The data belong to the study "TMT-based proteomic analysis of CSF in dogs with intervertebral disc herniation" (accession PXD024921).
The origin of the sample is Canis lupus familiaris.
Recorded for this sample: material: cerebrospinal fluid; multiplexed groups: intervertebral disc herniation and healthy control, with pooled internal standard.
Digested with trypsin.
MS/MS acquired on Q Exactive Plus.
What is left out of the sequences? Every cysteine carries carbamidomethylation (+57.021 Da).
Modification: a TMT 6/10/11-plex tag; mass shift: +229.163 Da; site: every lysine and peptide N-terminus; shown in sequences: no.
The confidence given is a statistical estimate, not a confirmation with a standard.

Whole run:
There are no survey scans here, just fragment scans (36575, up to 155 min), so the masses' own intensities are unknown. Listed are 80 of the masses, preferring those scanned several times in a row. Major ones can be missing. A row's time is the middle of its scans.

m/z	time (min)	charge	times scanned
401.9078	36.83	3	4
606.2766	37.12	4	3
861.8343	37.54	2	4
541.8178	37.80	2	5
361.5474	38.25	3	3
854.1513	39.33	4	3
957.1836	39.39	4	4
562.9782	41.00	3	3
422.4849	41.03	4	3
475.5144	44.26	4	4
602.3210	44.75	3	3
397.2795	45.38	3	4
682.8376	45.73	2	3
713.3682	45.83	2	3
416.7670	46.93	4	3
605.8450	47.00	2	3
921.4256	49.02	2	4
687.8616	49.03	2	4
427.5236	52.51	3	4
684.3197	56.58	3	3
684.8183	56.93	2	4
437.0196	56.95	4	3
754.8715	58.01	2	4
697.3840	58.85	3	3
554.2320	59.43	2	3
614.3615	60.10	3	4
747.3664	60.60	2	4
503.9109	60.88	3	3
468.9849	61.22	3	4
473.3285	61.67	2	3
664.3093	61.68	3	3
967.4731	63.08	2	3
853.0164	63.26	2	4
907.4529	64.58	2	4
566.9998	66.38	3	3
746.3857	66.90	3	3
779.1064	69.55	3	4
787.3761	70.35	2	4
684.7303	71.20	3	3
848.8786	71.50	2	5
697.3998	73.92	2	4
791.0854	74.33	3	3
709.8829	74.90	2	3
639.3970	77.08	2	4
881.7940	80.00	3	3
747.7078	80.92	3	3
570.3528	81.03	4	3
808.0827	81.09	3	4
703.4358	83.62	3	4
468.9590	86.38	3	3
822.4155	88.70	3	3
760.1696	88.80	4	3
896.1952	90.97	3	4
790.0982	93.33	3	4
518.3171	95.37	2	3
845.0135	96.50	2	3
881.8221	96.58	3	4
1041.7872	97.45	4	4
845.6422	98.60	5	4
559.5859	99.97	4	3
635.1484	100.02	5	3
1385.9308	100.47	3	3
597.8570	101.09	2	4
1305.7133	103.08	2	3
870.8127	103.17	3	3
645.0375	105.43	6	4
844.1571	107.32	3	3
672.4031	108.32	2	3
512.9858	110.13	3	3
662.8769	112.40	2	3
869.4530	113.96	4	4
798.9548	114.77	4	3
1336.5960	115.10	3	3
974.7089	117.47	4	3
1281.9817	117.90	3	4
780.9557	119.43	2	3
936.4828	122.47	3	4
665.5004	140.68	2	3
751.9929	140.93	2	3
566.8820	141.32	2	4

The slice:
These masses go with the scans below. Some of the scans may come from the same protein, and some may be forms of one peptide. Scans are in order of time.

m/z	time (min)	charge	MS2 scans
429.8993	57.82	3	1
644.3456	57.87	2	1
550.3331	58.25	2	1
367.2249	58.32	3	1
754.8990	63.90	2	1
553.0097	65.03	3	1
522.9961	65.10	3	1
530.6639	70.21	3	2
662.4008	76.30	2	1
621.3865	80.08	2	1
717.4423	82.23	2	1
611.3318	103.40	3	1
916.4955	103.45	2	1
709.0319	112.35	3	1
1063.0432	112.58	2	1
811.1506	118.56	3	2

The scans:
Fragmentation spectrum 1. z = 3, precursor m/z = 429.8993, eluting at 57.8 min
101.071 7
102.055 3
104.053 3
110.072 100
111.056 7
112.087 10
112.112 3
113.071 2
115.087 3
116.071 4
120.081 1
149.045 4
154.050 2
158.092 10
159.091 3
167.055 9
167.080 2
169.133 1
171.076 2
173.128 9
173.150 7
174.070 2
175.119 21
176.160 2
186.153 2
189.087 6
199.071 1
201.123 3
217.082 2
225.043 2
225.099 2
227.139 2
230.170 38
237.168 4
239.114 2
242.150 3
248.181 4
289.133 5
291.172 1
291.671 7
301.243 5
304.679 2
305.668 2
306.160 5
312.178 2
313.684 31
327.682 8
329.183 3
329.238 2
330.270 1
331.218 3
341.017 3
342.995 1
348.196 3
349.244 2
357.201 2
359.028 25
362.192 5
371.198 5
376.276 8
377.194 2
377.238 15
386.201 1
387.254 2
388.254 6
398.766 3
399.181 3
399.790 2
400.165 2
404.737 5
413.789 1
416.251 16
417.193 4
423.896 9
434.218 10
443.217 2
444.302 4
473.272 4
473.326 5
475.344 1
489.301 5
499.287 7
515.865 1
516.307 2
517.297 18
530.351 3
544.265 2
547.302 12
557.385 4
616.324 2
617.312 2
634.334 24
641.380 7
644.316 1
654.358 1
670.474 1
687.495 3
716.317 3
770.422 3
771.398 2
Top hit: WTHSLQMR (99%)
From: Serpin family A member 3 (SERPINA3, A0A8P0NIS8)
Fragment ions: 101.071 immonium Q; 104.053 immonium M; 110.072 immonium H; 112.087 immonium R-NH3; 158.092 y1-NH3; 159.091 immonium W; 173.128 int. SL-CO; 175.119 y1; 201.123 int. SL; 225.099 int. HS; 230.170 tag ion; 239.114 int. TH; 242.150 int. LQ; 289.133 y2-NH3; 306.160 y2; 327.682 b3²⁺; 329.183 int. SLQ; 362.192 b4-H2O²⁺; 371.198 b4²⁺; 377.194 y6-H2O²⁺; 386.201 y6²⁺; 388.254 a1; 416.251 b1; 417.193 y3-NH3; 423.896 precursor-H2O³⁺; 434.218 y3; 489.301 a2; 499.287 b2-H2O; 517.297 b2; 547.302 y4; 616.324 y5-H2O; 617.312 y5-NH3; 634.334 y5; 654.358 b3; 771.398 y6

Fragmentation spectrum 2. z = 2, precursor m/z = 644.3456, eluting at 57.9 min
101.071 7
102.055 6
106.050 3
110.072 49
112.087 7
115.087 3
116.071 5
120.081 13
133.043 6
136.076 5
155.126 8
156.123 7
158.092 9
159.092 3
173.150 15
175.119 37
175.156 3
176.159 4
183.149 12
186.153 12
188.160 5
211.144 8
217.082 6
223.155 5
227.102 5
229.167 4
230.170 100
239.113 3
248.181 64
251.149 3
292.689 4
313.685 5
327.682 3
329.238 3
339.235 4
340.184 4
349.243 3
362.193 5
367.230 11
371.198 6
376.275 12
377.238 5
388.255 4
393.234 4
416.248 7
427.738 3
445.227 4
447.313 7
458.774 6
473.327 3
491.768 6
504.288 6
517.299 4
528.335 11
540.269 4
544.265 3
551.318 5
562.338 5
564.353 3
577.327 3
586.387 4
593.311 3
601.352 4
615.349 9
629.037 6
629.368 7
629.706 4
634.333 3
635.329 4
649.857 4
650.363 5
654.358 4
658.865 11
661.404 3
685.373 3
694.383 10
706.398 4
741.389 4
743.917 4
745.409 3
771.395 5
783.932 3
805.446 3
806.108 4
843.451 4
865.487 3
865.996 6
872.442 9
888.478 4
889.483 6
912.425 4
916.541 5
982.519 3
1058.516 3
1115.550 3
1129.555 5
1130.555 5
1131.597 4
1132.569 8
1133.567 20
Same neutral mass as scan 1, at another charge and at about the same time. The peaks in common include that scan's b1, b2, b3, b4²⁺, y1, y5 and y6.
Top hit: WTHSLQMR (99%)
From: Serpin family A member 3 (SERPINA3, A0A8P0NIS8)
Fragment ions: 101.071 immonium Q; 110.072 immonium H; 112.087 immonium R-NH3; 158.092 y1-NH3; 159.092 immonium W; 175.119 y1; 230.170 tag ion; 362.193 b4-H2O²⁺; 371.198 b4²⁺; 388.255 a1; 416.248 b1; 427.738 b5²⁺; 491.768 b6²⁺; 517.299 b2; 634.333 y5; 654.358 b3; 741.389 b4; 771.395 y6; 872.442 y7; 982.519 b6

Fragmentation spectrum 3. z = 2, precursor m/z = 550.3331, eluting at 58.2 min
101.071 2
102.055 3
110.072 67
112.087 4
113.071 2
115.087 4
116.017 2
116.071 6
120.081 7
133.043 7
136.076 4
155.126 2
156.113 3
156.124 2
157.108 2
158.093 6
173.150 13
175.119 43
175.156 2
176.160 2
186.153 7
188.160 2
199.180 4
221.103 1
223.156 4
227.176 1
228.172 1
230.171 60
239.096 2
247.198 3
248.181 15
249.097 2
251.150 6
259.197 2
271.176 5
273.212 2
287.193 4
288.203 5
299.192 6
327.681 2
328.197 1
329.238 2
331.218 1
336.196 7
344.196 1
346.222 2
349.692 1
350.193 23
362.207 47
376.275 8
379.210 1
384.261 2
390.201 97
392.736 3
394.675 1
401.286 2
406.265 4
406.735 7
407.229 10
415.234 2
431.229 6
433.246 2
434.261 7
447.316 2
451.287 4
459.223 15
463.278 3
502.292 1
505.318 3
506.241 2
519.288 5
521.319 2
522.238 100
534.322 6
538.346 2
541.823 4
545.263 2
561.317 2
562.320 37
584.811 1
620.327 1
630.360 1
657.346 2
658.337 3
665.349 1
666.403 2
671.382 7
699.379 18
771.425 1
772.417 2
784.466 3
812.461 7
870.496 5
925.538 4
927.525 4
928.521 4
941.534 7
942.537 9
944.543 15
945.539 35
Top hit: GFQHLLR (99%)
From: Serpin family A member 3 (SERPINA3, A0A8P0NIS8)
Fragment ions: 101.071 immonium Q; 110.072 immonium H; 112.087 immonium R-NH3; 120.081 immonium F; 157.108 y1-H2O; 158.093 y1-NH3; 175.119 y1; 230.171 tag ion; 259.197 a1; 271.176 y2-NH3; 287.193 b1; 288.203 y2; 350.193 b4²⁺; 379.210 int. QHL; 384.261 y3-NH3; 401.286 y3; 406.265 a2; 406.735 b5²⁺; 434.261 b2; 463.278 b6²⁺; 521.319 y4-NH3; 534.322 a3; 538.346 y4; 541.823 precursor-NH3²⁺; 562.320 b3; 666.403 y5; 671.382 a4; 699.379 b4; 784.466 a5; 812.461 b5; 925.538 b6

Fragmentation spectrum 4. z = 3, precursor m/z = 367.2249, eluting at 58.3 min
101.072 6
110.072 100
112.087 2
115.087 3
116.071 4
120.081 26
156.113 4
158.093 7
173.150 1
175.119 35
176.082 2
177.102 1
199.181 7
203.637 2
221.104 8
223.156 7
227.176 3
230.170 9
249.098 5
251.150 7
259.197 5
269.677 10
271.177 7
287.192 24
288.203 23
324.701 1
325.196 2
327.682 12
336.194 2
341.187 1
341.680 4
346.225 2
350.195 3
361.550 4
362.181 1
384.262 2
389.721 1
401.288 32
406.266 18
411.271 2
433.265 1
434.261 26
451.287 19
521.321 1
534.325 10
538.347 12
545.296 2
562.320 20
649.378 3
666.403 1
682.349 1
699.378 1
The same neutral mass as scan 3, at another charge and at about the same time. Recurring here: scan 3's b3, b4, b4²⁺, y1, y2, y3, y4 and y5.
Top hit: GFQHLLR (99%)
From: Serpin family A member 3 (SERPINA3, A0A8P0NIS8)
Fragment ions: 101.072 immonium Q; 110.072 immonium H; 112.087 immonium R-NH3; 120.081 immonium F; 158.093 y1-NH3; 175.119 y1; 199.181 int. LL-CO; 223.156 int. HL-CO; 227.176 int. LL; 230.170 tag ion; 251.150 int. HL; 259.197 a1; 269.677 y4²⁺; 271.177 y2-NH3; 287.192 b1; 288.203 y2; 325.196 y5-NH3²⁺; 341.187 b4-H2O²⁺; 341.680 b4-NH3²⁺; 350.195 b4²⁺; 361.550 precursor-NH3³⁺; 384.262 y3-NH3; 401.288 y3; 406.266 a2; 434.261 b2; 521.321 y4-NH3; 534.325 a3; 538.347 y4; 545.296 b3-NH3; 562.320 b3; 649.378 y5-NH3; 666.403 y5; 682.349 b4-NH3; 699.378 b4

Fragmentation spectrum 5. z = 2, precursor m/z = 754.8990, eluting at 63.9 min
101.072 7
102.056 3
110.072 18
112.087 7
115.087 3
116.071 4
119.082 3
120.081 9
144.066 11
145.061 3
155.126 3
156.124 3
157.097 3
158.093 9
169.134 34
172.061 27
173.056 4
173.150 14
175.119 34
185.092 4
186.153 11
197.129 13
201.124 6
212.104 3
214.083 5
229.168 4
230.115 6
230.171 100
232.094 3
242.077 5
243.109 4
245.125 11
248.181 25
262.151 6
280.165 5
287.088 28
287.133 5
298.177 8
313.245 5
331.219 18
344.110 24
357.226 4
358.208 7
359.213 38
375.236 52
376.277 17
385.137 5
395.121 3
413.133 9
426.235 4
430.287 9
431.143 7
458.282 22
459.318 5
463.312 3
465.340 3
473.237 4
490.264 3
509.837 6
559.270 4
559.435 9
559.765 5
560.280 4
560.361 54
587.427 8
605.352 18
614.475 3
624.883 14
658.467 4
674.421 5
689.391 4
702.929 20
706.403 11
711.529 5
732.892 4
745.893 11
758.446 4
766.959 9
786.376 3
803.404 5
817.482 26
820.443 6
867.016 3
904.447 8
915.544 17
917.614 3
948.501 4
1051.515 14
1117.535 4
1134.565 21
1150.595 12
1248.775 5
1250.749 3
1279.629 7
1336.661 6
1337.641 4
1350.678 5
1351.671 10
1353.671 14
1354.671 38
Top hit: EVFTNQADLSR (99%)
From: a variant or close relative of Serpin family A member 3 (SERPINA3, A0A8P0NIS8)
Fragment ions: 101.072 immonium Q; 102.056 immonium E; 112.087 immonium R-NH3; 120.081 immonium F; 158.093 y1-NH3; 175.119 y1; 230.171 tag ion; 245.125 y2-NH3; 262.151 y2; 331.219 a1; 357.226 y3-H2O; 358.208 y3-NH3; 359.213 b1; 375.236 y3; 430.287 a2; 458.282 b2; 473.237 y4-NH3; 490.264 y4; 605.352 b3; 706.403 b4; 745.893 precursor-H2O²⁺; 786.376 y7-NH3; 803.404 y7; 820.443 b5; 904.447 y8; 948.501 b6; 1051.515 y9; 1117.535 b8-NH3; 1134.565 b8; 1150.595 y10

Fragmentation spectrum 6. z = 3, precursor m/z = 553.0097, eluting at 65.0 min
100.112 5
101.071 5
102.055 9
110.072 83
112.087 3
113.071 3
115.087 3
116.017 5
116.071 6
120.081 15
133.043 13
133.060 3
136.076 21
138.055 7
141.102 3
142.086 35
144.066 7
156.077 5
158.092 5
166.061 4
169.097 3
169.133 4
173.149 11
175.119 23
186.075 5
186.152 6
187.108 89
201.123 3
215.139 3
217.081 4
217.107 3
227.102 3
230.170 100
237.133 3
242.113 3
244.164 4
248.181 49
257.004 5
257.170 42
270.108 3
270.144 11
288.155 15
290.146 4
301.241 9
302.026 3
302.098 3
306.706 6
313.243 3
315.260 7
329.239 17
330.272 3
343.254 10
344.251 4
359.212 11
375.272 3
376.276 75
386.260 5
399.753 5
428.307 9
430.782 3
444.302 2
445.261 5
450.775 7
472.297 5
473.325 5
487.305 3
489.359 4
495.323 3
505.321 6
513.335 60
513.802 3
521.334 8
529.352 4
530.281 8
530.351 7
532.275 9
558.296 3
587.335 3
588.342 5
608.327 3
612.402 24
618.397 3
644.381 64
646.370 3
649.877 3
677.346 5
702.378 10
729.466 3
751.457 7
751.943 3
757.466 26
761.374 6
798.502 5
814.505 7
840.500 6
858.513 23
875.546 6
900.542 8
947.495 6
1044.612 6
Top hit: unknown

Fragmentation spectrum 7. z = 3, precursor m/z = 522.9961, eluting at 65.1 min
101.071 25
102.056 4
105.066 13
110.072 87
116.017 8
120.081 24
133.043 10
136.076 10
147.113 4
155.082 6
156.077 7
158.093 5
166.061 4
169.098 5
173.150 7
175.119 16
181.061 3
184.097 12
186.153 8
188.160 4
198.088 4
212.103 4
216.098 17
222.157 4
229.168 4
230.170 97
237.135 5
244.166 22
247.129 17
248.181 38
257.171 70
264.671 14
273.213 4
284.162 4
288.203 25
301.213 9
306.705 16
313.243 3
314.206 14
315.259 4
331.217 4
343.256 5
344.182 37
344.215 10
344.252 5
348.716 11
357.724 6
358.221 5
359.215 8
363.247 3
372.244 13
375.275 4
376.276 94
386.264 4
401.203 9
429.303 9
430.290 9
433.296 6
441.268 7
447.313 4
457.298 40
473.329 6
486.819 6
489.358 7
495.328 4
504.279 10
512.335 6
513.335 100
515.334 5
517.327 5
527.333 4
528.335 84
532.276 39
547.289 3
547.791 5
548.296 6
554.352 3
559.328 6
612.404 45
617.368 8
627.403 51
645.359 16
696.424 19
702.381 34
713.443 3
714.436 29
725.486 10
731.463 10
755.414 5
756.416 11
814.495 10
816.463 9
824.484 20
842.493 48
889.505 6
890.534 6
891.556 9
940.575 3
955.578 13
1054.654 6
Top hit: NLAVSQIVHK (99%)
From: Serpin family A member 3 (SERPINA3, A0A8P0NIS8)
Fragment ions: 101.071 immonium Q; 110.072 immonium H; 198.088 int. SQ-H2O; 216.098 int. SQ; 230.170 tag ion; 237.135 int. VH; 257.171 y2²⁺; 306.705 y3²⁺; 344.215 b1; 363.247 y4²⁺; 376.276 y1; 429.303 a2; 457.298 b2; 495.328 y2-H2O; 513.335 y2; 528.335 b3; 612.404 y3; 627.403 b4; 696.424 b5-H2O; 714.436 b5; 725.486 y4; 814.495 a6; 824.484 b6-H2O; 842.493 b6; 940.575 y6; 955.578 b7; 1054.654 b8

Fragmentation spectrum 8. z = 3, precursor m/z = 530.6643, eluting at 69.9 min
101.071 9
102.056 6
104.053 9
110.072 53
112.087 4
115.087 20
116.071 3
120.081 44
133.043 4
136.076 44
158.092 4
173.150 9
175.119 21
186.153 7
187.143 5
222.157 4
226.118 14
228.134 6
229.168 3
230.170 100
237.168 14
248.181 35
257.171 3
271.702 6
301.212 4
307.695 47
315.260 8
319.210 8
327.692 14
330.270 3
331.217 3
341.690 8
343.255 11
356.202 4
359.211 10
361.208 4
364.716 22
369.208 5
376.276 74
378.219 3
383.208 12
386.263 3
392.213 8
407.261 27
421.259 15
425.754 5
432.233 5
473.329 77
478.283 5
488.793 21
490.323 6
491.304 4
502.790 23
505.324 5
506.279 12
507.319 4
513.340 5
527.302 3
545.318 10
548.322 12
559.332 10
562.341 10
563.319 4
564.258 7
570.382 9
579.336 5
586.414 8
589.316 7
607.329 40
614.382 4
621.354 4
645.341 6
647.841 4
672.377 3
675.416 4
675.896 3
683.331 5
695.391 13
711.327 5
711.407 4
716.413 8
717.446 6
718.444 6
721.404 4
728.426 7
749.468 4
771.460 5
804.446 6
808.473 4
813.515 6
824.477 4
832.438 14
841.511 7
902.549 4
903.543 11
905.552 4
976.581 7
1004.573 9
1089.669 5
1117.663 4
Top hit: RIDNLYLPK (99%)
From: Serpin family A member 3 (SERPINA3, A0A8P0NIS8)
Fragment ions: 112.087 immonium R-NH3; 136.076 immonium Y; 230.170 tag ion; 237.168 y2²⁺; 307.695 b3²⁺; 356.202 b4-NH3²⁺; 364.716 b4²⁺; 376.276 y1; 421.259 b5²⁺; 473.329 y2; 502.790 b6²⁺; 559.332 b7²⁺; 586.414 y3; 614.382 b3; 728.426 b4; 813.515 a5; 824.477 b5-NH3; 841.511 b5; 976.581 a6; 1004.573 b6; 1089.669 a7; 1117.663 b7

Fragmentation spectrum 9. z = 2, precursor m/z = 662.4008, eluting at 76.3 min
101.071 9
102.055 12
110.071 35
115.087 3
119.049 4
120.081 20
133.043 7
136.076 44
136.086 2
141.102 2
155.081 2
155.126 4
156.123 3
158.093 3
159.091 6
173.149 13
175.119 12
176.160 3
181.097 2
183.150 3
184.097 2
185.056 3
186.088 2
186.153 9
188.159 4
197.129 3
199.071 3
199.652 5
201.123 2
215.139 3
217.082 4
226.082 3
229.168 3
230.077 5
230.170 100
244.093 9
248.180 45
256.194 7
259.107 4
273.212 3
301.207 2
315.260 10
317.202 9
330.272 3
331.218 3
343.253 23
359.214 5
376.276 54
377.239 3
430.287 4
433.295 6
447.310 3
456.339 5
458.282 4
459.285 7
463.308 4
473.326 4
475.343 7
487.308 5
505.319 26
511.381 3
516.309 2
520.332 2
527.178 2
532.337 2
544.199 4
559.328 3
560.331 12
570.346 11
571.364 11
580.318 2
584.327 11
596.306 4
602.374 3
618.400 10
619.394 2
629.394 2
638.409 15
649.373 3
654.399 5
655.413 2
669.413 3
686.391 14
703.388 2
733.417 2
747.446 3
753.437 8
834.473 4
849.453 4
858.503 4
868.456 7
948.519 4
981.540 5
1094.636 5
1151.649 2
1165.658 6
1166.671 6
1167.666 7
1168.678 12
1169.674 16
Top hit: LIN(+0.98)DYVK (99%)
From: Serpin family A member 3 (SERPINA3, A0A8P0NIS8)
Fragment ions: 136.076 immonium Y; 230.170 tag ion; 315.260 a1; 343.253 b1; 376.276 y1; 456.339 b2; 475.343 y2; 571.364 b3; 638.409 y3; 686.391 b4; 753.437 y4; 849.453 b5; 868.456 y5; 948.519 b6; 981.540 y6

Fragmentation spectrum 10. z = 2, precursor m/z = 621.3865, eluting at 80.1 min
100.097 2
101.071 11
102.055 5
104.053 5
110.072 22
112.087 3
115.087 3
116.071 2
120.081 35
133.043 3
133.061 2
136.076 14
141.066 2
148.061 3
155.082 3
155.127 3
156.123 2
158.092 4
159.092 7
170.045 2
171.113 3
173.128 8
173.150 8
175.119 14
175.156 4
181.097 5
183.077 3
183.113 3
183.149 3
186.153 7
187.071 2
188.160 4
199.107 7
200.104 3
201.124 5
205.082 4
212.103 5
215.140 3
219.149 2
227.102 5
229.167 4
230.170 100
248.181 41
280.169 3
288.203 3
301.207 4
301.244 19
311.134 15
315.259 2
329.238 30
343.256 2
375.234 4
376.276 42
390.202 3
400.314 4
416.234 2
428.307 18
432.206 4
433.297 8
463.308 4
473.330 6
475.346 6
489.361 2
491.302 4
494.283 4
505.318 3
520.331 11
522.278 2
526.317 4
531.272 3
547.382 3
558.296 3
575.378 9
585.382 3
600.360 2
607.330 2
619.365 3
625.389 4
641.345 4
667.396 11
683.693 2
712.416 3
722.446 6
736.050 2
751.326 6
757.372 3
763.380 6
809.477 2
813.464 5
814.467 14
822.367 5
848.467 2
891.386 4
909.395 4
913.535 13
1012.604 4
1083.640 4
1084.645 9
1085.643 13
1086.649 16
Top hit: VVFFSGK (99%)
From: Serpin family A member 3 (SERPINA3, A0A8P0NIS8)
Fragment ions: 120.081 immonium F; 230.170 tag ion; 301.244 a1; 329.238 b1; 376.276 y1; 400.314 a2; 428.307 b2; 433.297 y2; 520.331 y3; 547.382 a3; 575.378 b3; 667.396 y4; 722.446 b4; 809.477 b5; 814.467 y5; 913.535 y6

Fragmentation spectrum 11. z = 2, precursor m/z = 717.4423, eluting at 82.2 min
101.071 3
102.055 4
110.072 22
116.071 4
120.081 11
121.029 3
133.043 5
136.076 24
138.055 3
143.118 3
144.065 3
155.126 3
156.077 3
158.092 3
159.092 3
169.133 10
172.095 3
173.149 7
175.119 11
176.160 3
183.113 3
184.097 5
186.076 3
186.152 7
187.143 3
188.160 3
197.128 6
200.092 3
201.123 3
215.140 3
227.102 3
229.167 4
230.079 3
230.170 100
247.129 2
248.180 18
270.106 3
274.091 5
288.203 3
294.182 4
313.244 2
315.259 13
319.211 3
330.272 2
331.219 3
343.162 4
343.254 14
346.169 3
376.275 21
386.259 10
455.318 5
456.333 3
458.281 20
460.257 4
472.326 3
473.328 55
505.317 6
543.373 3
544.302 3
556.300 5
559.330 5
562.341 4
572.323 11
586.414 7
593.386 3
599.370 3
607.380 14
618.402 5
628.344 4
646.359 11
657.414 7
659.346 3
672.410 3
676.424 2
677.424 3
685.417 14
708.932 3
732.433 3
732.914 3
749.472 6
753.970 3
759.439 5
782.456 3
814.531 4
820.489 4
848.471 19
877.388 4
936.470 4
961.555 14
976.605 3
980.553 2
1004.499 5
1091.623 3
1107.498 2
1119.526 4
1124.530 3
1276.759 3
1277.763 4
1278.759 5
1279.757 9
Relative to scan 8, this peptide measures about 156.10 Da lighter. The peaks in common include that scan's y1, y2 and y3. Moved by the same mass: that scan's b3 to 458.281 (b2 here), b4 to 572.323 (b3 here), b6 to 848.471 (b5 here), b7 to 961.555 (b6 here).
Top hit: IDNLYLPK (99%)
From: Serpin family A member 3 (SERPINA3, A0A8P0NIS8)
Fragment ions: 136.076 immonium Y; 230.170 tag ion; 315.259 a1; 343.162 int. DNL; 343.254 b1; 376.275 y1; 455.318 y2-H2O; 458.281 b2; 473.328 y2; 572.323 b3; 586.414 y3; 708.932 precursor-NH3²⁺; 749.472 y4; 848.471 b5; 961.555 b6; 976.605 y6; 1091.623 y7

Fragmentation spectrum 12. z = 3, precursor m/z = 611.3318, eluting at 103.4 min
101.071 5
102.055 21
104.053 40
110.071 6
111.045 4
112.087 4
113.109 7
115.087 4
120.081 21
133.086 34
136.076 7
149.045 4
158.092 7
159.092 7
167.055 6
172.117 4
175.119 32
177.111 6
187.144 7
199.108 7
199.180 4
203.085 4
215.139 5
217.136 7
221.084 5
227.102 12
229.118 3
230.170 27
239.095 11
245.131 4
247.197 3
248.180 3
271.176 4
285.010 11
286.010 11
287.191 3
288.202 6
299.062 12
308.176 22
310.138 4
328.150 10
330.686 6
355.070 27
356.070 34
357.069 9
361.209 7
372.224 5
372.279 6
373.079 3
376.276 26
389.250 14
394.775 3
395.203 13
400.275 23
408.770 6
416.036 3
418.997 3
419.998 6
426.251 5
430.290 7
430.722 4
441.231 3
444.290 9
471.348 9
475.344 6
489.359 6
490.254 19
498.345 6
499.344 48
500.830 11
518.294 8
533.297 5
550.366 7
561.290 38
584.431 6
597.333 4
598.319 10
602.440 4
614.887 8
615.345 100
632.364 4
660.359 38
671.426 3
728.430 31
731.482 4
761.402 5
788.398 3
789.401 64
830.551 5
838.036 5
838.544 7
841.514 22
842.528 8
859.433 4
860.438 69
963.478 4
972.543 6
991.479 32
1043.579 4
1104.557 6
Top hit: MEAVEAMLLPETLR (99%)
From: Serpin family A member 3 (SERPINA3, A0A8P0NIS8)
Fragment ions: 102.055 immonium E; 104.053 immonium M; 112.087 immonium R-NH3; 158.092 y1-NH3; 175.119 y1; 187.144 int. TL-CO; 199.108 int. PE-CO; 203.085 int. AM; 215.139 int. TL; 217.136 int. ML-CO; 227.102 int. PE; 229.118 int. VE; 230.170 tag ion; 245.131 int. ML; 271.176 y2-NH3; 288.202 y2; 308.176 y5²⁺; 310.138 int. PET-H2O; 328.150 int. PET; 361.209 b1; 372.224 y3-NH3; 389.250 y3; 441.231 int. LPET; 490.254 b2; 518.294 y4; 533.297 a3; 561.290 b3; 597.333 y5-H2O; 598.319 y5-NH3; 615.345 y5; 632.364 a4; 660.359 b4; 728.430 y6; 761.402 a5; 789.401 b5; 841.514 y7; 860.438 b6; 963.478 a7; 991.479 b7; 1104.557 b8

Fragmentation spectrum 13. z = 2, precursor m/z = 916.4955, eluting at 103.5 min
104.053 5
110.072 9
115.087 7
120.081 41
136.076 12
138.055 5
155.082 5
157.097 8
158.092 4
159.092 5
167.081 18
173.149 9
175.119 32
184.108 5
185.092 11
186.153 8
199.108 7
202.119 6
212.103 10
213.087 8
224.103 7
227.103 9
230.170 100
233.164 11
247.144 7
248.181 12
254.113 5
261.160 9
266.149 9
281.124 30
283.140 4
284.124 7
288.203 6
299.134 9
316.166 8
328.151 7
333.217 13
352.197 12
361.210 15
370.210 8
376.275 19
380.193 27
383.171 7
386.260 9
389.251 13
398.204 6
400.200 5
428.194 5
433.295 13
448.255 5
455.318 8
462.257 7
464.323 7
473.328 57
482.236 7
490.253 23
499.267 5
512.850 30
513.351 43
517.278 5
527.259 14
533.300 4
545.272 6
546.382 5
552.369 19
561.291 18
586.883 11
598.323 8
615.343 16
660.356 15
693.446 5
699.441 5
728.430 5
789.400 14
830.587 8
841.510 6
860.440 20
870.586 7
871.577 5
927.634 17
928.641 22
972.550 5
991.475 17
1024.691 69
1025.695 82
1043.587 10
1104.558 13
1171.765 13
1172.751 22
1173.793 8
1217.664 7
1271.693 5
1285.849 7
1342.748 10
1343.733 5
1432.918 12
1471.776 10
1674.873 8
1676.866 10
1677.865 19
The same neutral mass as scan 12, at another charge and at about the same time. The peaks in common include that scan's b7, b8, y1, y2, y3, y5, y6 and y7.
Top hit: MEAVEAMLLPETLR (99%)
From: Serpin family A member 3 (SERPINA3, A0A8P0NIS8)
Fragment ions: 104.053 immonium M; 158.092 y1-NH3; 175.119 y1; 230.170 tag ion; 288.203 y2; 316.166 int. AML; 328.151 int. PET; 333.217 a1; 361.210 b1; 389.251 y3; 462.257 a2; 490.253 b2; 533.300 a3; 561.291 b3; 598.323 y5-NH3; 615.343 y5; 660.356 b4; 728.430 y6; 789.400 b5; 841.510 y7; 860.440 b6; 972.550 y8; 991.475 b7; 1043.587 y9; 1104.558 b8; 1217.664 b9; 1271.693 y11; 1342.748 y12; 1471.776 y13

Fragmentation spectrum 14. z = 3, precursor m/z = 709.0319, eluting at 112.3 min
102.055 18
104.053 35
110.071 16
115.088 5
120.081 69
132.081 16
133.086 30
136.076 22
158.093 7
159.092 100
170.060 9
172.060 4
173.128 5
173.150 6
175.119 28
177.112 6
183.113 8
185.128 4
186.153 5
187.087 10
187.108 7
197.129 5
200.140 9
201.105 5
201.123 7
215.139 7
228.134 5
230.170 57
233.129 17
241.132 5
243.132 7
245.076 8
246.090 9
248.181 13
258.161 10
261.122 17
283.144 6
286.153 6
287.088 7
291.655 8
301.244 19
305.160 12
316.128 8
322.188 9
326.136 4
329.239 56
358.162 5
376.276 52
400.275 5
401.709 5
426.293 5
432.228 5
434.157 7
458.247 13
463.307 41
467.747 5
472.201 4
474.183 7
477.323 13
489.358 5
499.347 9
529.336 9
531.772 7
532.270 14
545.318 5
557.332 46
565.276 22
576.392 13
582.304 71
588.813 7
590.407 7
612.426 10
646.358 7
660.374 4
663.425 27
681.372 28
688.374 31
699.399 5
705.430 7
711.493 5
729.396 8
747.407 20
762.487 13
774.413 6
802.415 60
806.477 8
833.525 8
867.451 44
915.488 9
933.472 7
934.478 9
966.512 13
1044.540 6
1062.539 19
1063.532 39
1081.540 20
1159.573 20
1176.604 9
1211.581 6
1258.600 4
Top hit: VPMMNLEDVWVPYFR (99%)
From: Serpin family A member 3 (SERPINA3, A0A8P0NIS8)
Fragment ions: 102.055 immonium E; 104.053 immonium M; 120.081 immonium F; 136.076 immonium Y; 158.093 y1-NH3; 159.092 immonium W; 175.119 y1; 197.129 int. VP; 200.140 int. NL-CO; 228.134 int. NL; 230.170 tag ion; 233.129 int. PY-CO; 243.132 y3²⁺; 245.076 int. ED; 246.090 int. MN; 258.161 int. VW-CO; 261.122 int. PY; 283.144 y4-NH3²⁺; 286.153 int. VW; 291.655 y4²⁺; 301.244 a1; 305.160 y2-NH3; 322.188 y2; 329.239 b1; 358.162 int. LED; 426.293 b2; 472.201 int. NLED; 474.183 int. PMMN; 529.336 a3; 532.270 y8-H2O²⁺; 557.332 b3; 565.276 y4-NH3; 582.304 y4; 660.374 a4; 681.372 y5; 688.374 b4; 802.415 b5; 867.451 y6; 966.512 y7; 1044.540 b7; 1063.532 y8-H2O; 1081.540 y8; 1159.573 b8
Probable second peptide in the scan: DSITTWEILAVSLSK, 3+, precursor 707.75. Ions: 376.276 y1; 432.228 b2; 463.307 y2; 576.392 y3; 646.358 b4; 663.425 y4; 747.407 b5; 762.487 y5; 833.525 y6

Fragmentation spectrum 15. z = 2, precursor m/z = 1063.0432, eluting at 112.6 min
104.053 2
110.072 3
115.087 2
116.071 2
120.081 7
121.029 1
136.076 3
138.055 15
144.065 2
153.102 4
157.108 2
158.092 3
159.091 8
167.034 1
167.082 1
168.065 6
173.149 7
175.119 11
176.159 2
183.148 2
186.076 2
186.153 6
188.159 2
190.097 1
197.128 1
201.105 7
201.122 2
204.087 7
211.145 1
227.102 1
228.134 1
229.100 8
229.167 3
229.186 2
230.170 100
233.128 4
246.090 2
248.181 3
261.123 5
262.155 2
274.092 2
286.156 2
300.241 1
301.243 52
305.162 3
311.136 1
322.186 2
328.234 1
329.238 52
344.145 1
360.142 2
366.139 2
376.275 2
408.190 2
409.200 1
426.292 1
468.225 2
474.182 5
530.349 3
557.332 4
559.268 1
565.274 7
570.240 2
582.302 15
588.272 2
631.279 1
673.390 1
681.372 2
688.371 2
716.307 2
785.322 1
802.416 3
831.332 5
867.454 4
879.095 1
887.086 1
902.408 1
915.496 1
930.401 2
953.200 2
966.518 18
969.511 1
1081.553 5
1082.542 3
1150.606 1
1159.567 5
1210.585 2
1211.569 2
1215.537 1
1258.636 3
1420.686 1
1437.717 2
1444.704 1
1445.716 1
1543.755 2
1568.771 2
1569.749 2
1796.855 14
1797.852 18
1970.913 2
The same neutral mass as scan 14, in a different charge state and at about the same time. Shared peaks include that scan's b8, y1, y2, y4, y5, y6, y7 and y8.
Top hit: VPMMNLEDVWVPYFR (99%)
From: Serpin family A member 3 (SERPINA3, A0A8P0NIS8)
Fragment ions: 104.053 immonium M; 120.081 immonium F; 136.076 immonium Y; 157.108 y1-H2O; 158.092 y1-NH3; 159.091 immonium W; 175.119 y1; 197.128 int. VP; 201.105 int. PM-CO; 228.134 int. NL; 229.100 int. PM; 230.170 tag ion; 233.128 int. PY-CO; 246.090 int. MN; 261.123 int. PY; 286.156 int. VW; 301.243 a1; 305.162 y2-NH3; 311.136 int. YF; 322.186 y2; 329.238 b1; 344.145 int. EDV; 360.142 int. PMM; 408.190 int. PYF; 426.292 b2; 468.225 y3-NH3; 474.182 int. PMMN; 557.332 b3; 565.274 y4-NH3; 582.302 y4; 681.372 y5; 688.371 b4; 716.307 int. PMMNLE; 802.416 b5; 867.454 y6; 915.496 b6; 966.518 y7; 1081.553 y8; 1159.567 b8; 1210.585 y9; 1258.636 b9; 1420.686 y11-NH3; 1437.717 y11; 1444.704 b10; 1445.716 b10 M+1; 1568.771 y12; 1796.855 y14; 1797.852 y14 M+1

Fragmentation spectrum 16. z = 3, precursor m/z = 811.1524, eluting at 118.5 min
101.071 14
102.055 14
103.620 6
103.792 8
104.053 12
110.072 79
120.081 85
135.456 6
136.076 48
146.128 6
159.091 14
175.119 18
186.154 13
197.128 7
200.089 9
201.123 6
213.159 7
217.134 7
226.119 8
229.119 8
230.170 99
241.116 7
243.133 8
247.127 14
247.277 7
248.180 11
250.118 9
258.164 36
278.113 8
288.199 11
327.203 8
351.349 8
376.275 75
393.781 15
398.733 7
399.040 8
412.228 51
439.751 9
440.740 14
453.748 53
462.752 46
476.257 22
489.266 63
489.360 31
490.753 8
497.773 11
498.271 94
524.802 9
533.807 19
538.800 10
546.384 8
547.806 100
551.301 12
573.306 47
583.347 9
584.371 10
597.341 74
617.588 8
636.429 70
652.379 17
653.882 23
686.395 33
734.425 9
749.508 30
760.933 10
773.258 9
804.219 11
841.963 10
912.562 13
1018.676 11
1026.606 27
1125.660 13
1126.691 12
Top hit: DLDLHTAVVLVNYIFLK (99%)
From: Serpin family A member 3 (SERPINA3, A0A8P0NIS8)
Fragment ions: 110.072 immonium H; 120.081 immonium F; 136.076 immonium Y; 201.123 int. LD-CO; 213.159 int. VL; 229.119 int. LD; 230.170 tag ion; 250.118 int. NY-CO; 278.113 int. NY; 327.203 int. LVN; 376.275 y1; 412.228 b5²⁺; 453.748 b6-H2O²⁺; 462.752 b6²⁺; 489.266 b7-H2O²⁺; 489.360 y2; 498.271 b7²⁺; 538.800 b8-H2O²⁺; 547.806 b8²⁺; 573.306 b3; 597.341 b9²⁺; 636.429 y3; 653.882 b10²⁺; 686.395 b4; 749.508 y4; 841.963 b13²⁺; 912.562 y5; 1026.606 y6

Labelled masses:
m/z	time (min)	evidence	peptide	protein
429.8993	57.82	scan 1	WTHSLQMR	SERPINA3
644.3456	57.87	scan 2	WTHSLQMR	SERPINA3
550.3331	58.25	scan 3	GFQHLLR	SERPINA3
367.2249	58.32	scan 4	GFQHLLR	SERPINA3
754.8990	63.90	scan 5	EVFTNQADLSR	a variant or close relative of SERPINA3
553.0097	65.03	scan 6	unassigned	-
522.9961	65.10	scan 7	NLAVSQIVHK	SERPINA3
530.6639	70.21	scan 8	RIDNLYLPK	SERPINA3
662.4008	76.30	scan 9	LIN(+0.98)DYVK	SERPINA3
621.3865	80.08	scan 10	VVFFSGK	SERPINA3
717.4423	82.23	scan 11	IDNLYLPK	SERPINA3
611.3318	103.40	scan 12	MEAVEAMLLPETLR	SERPINA3
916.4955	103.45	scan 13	MEAVEAMLLPETLR	SERPINA3
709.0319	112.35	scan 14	VPMMNLEDVWVPYFR	SERPINA3
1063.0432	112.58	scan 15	VPMMNLEDVWVPYFR	SERPINA3
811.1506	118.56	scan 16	DLDLHTAVVLVNYIFLK	SERPINA3

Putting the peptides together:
- Scans 1, 2, 3, 4, 5, 7, 8, 9, 10, 11, 12, 13, 14, 15 and 16: 11 peptides of Serpin family A member 3 (SERPINA3, A0A8P0NIS8) or of its close relatives.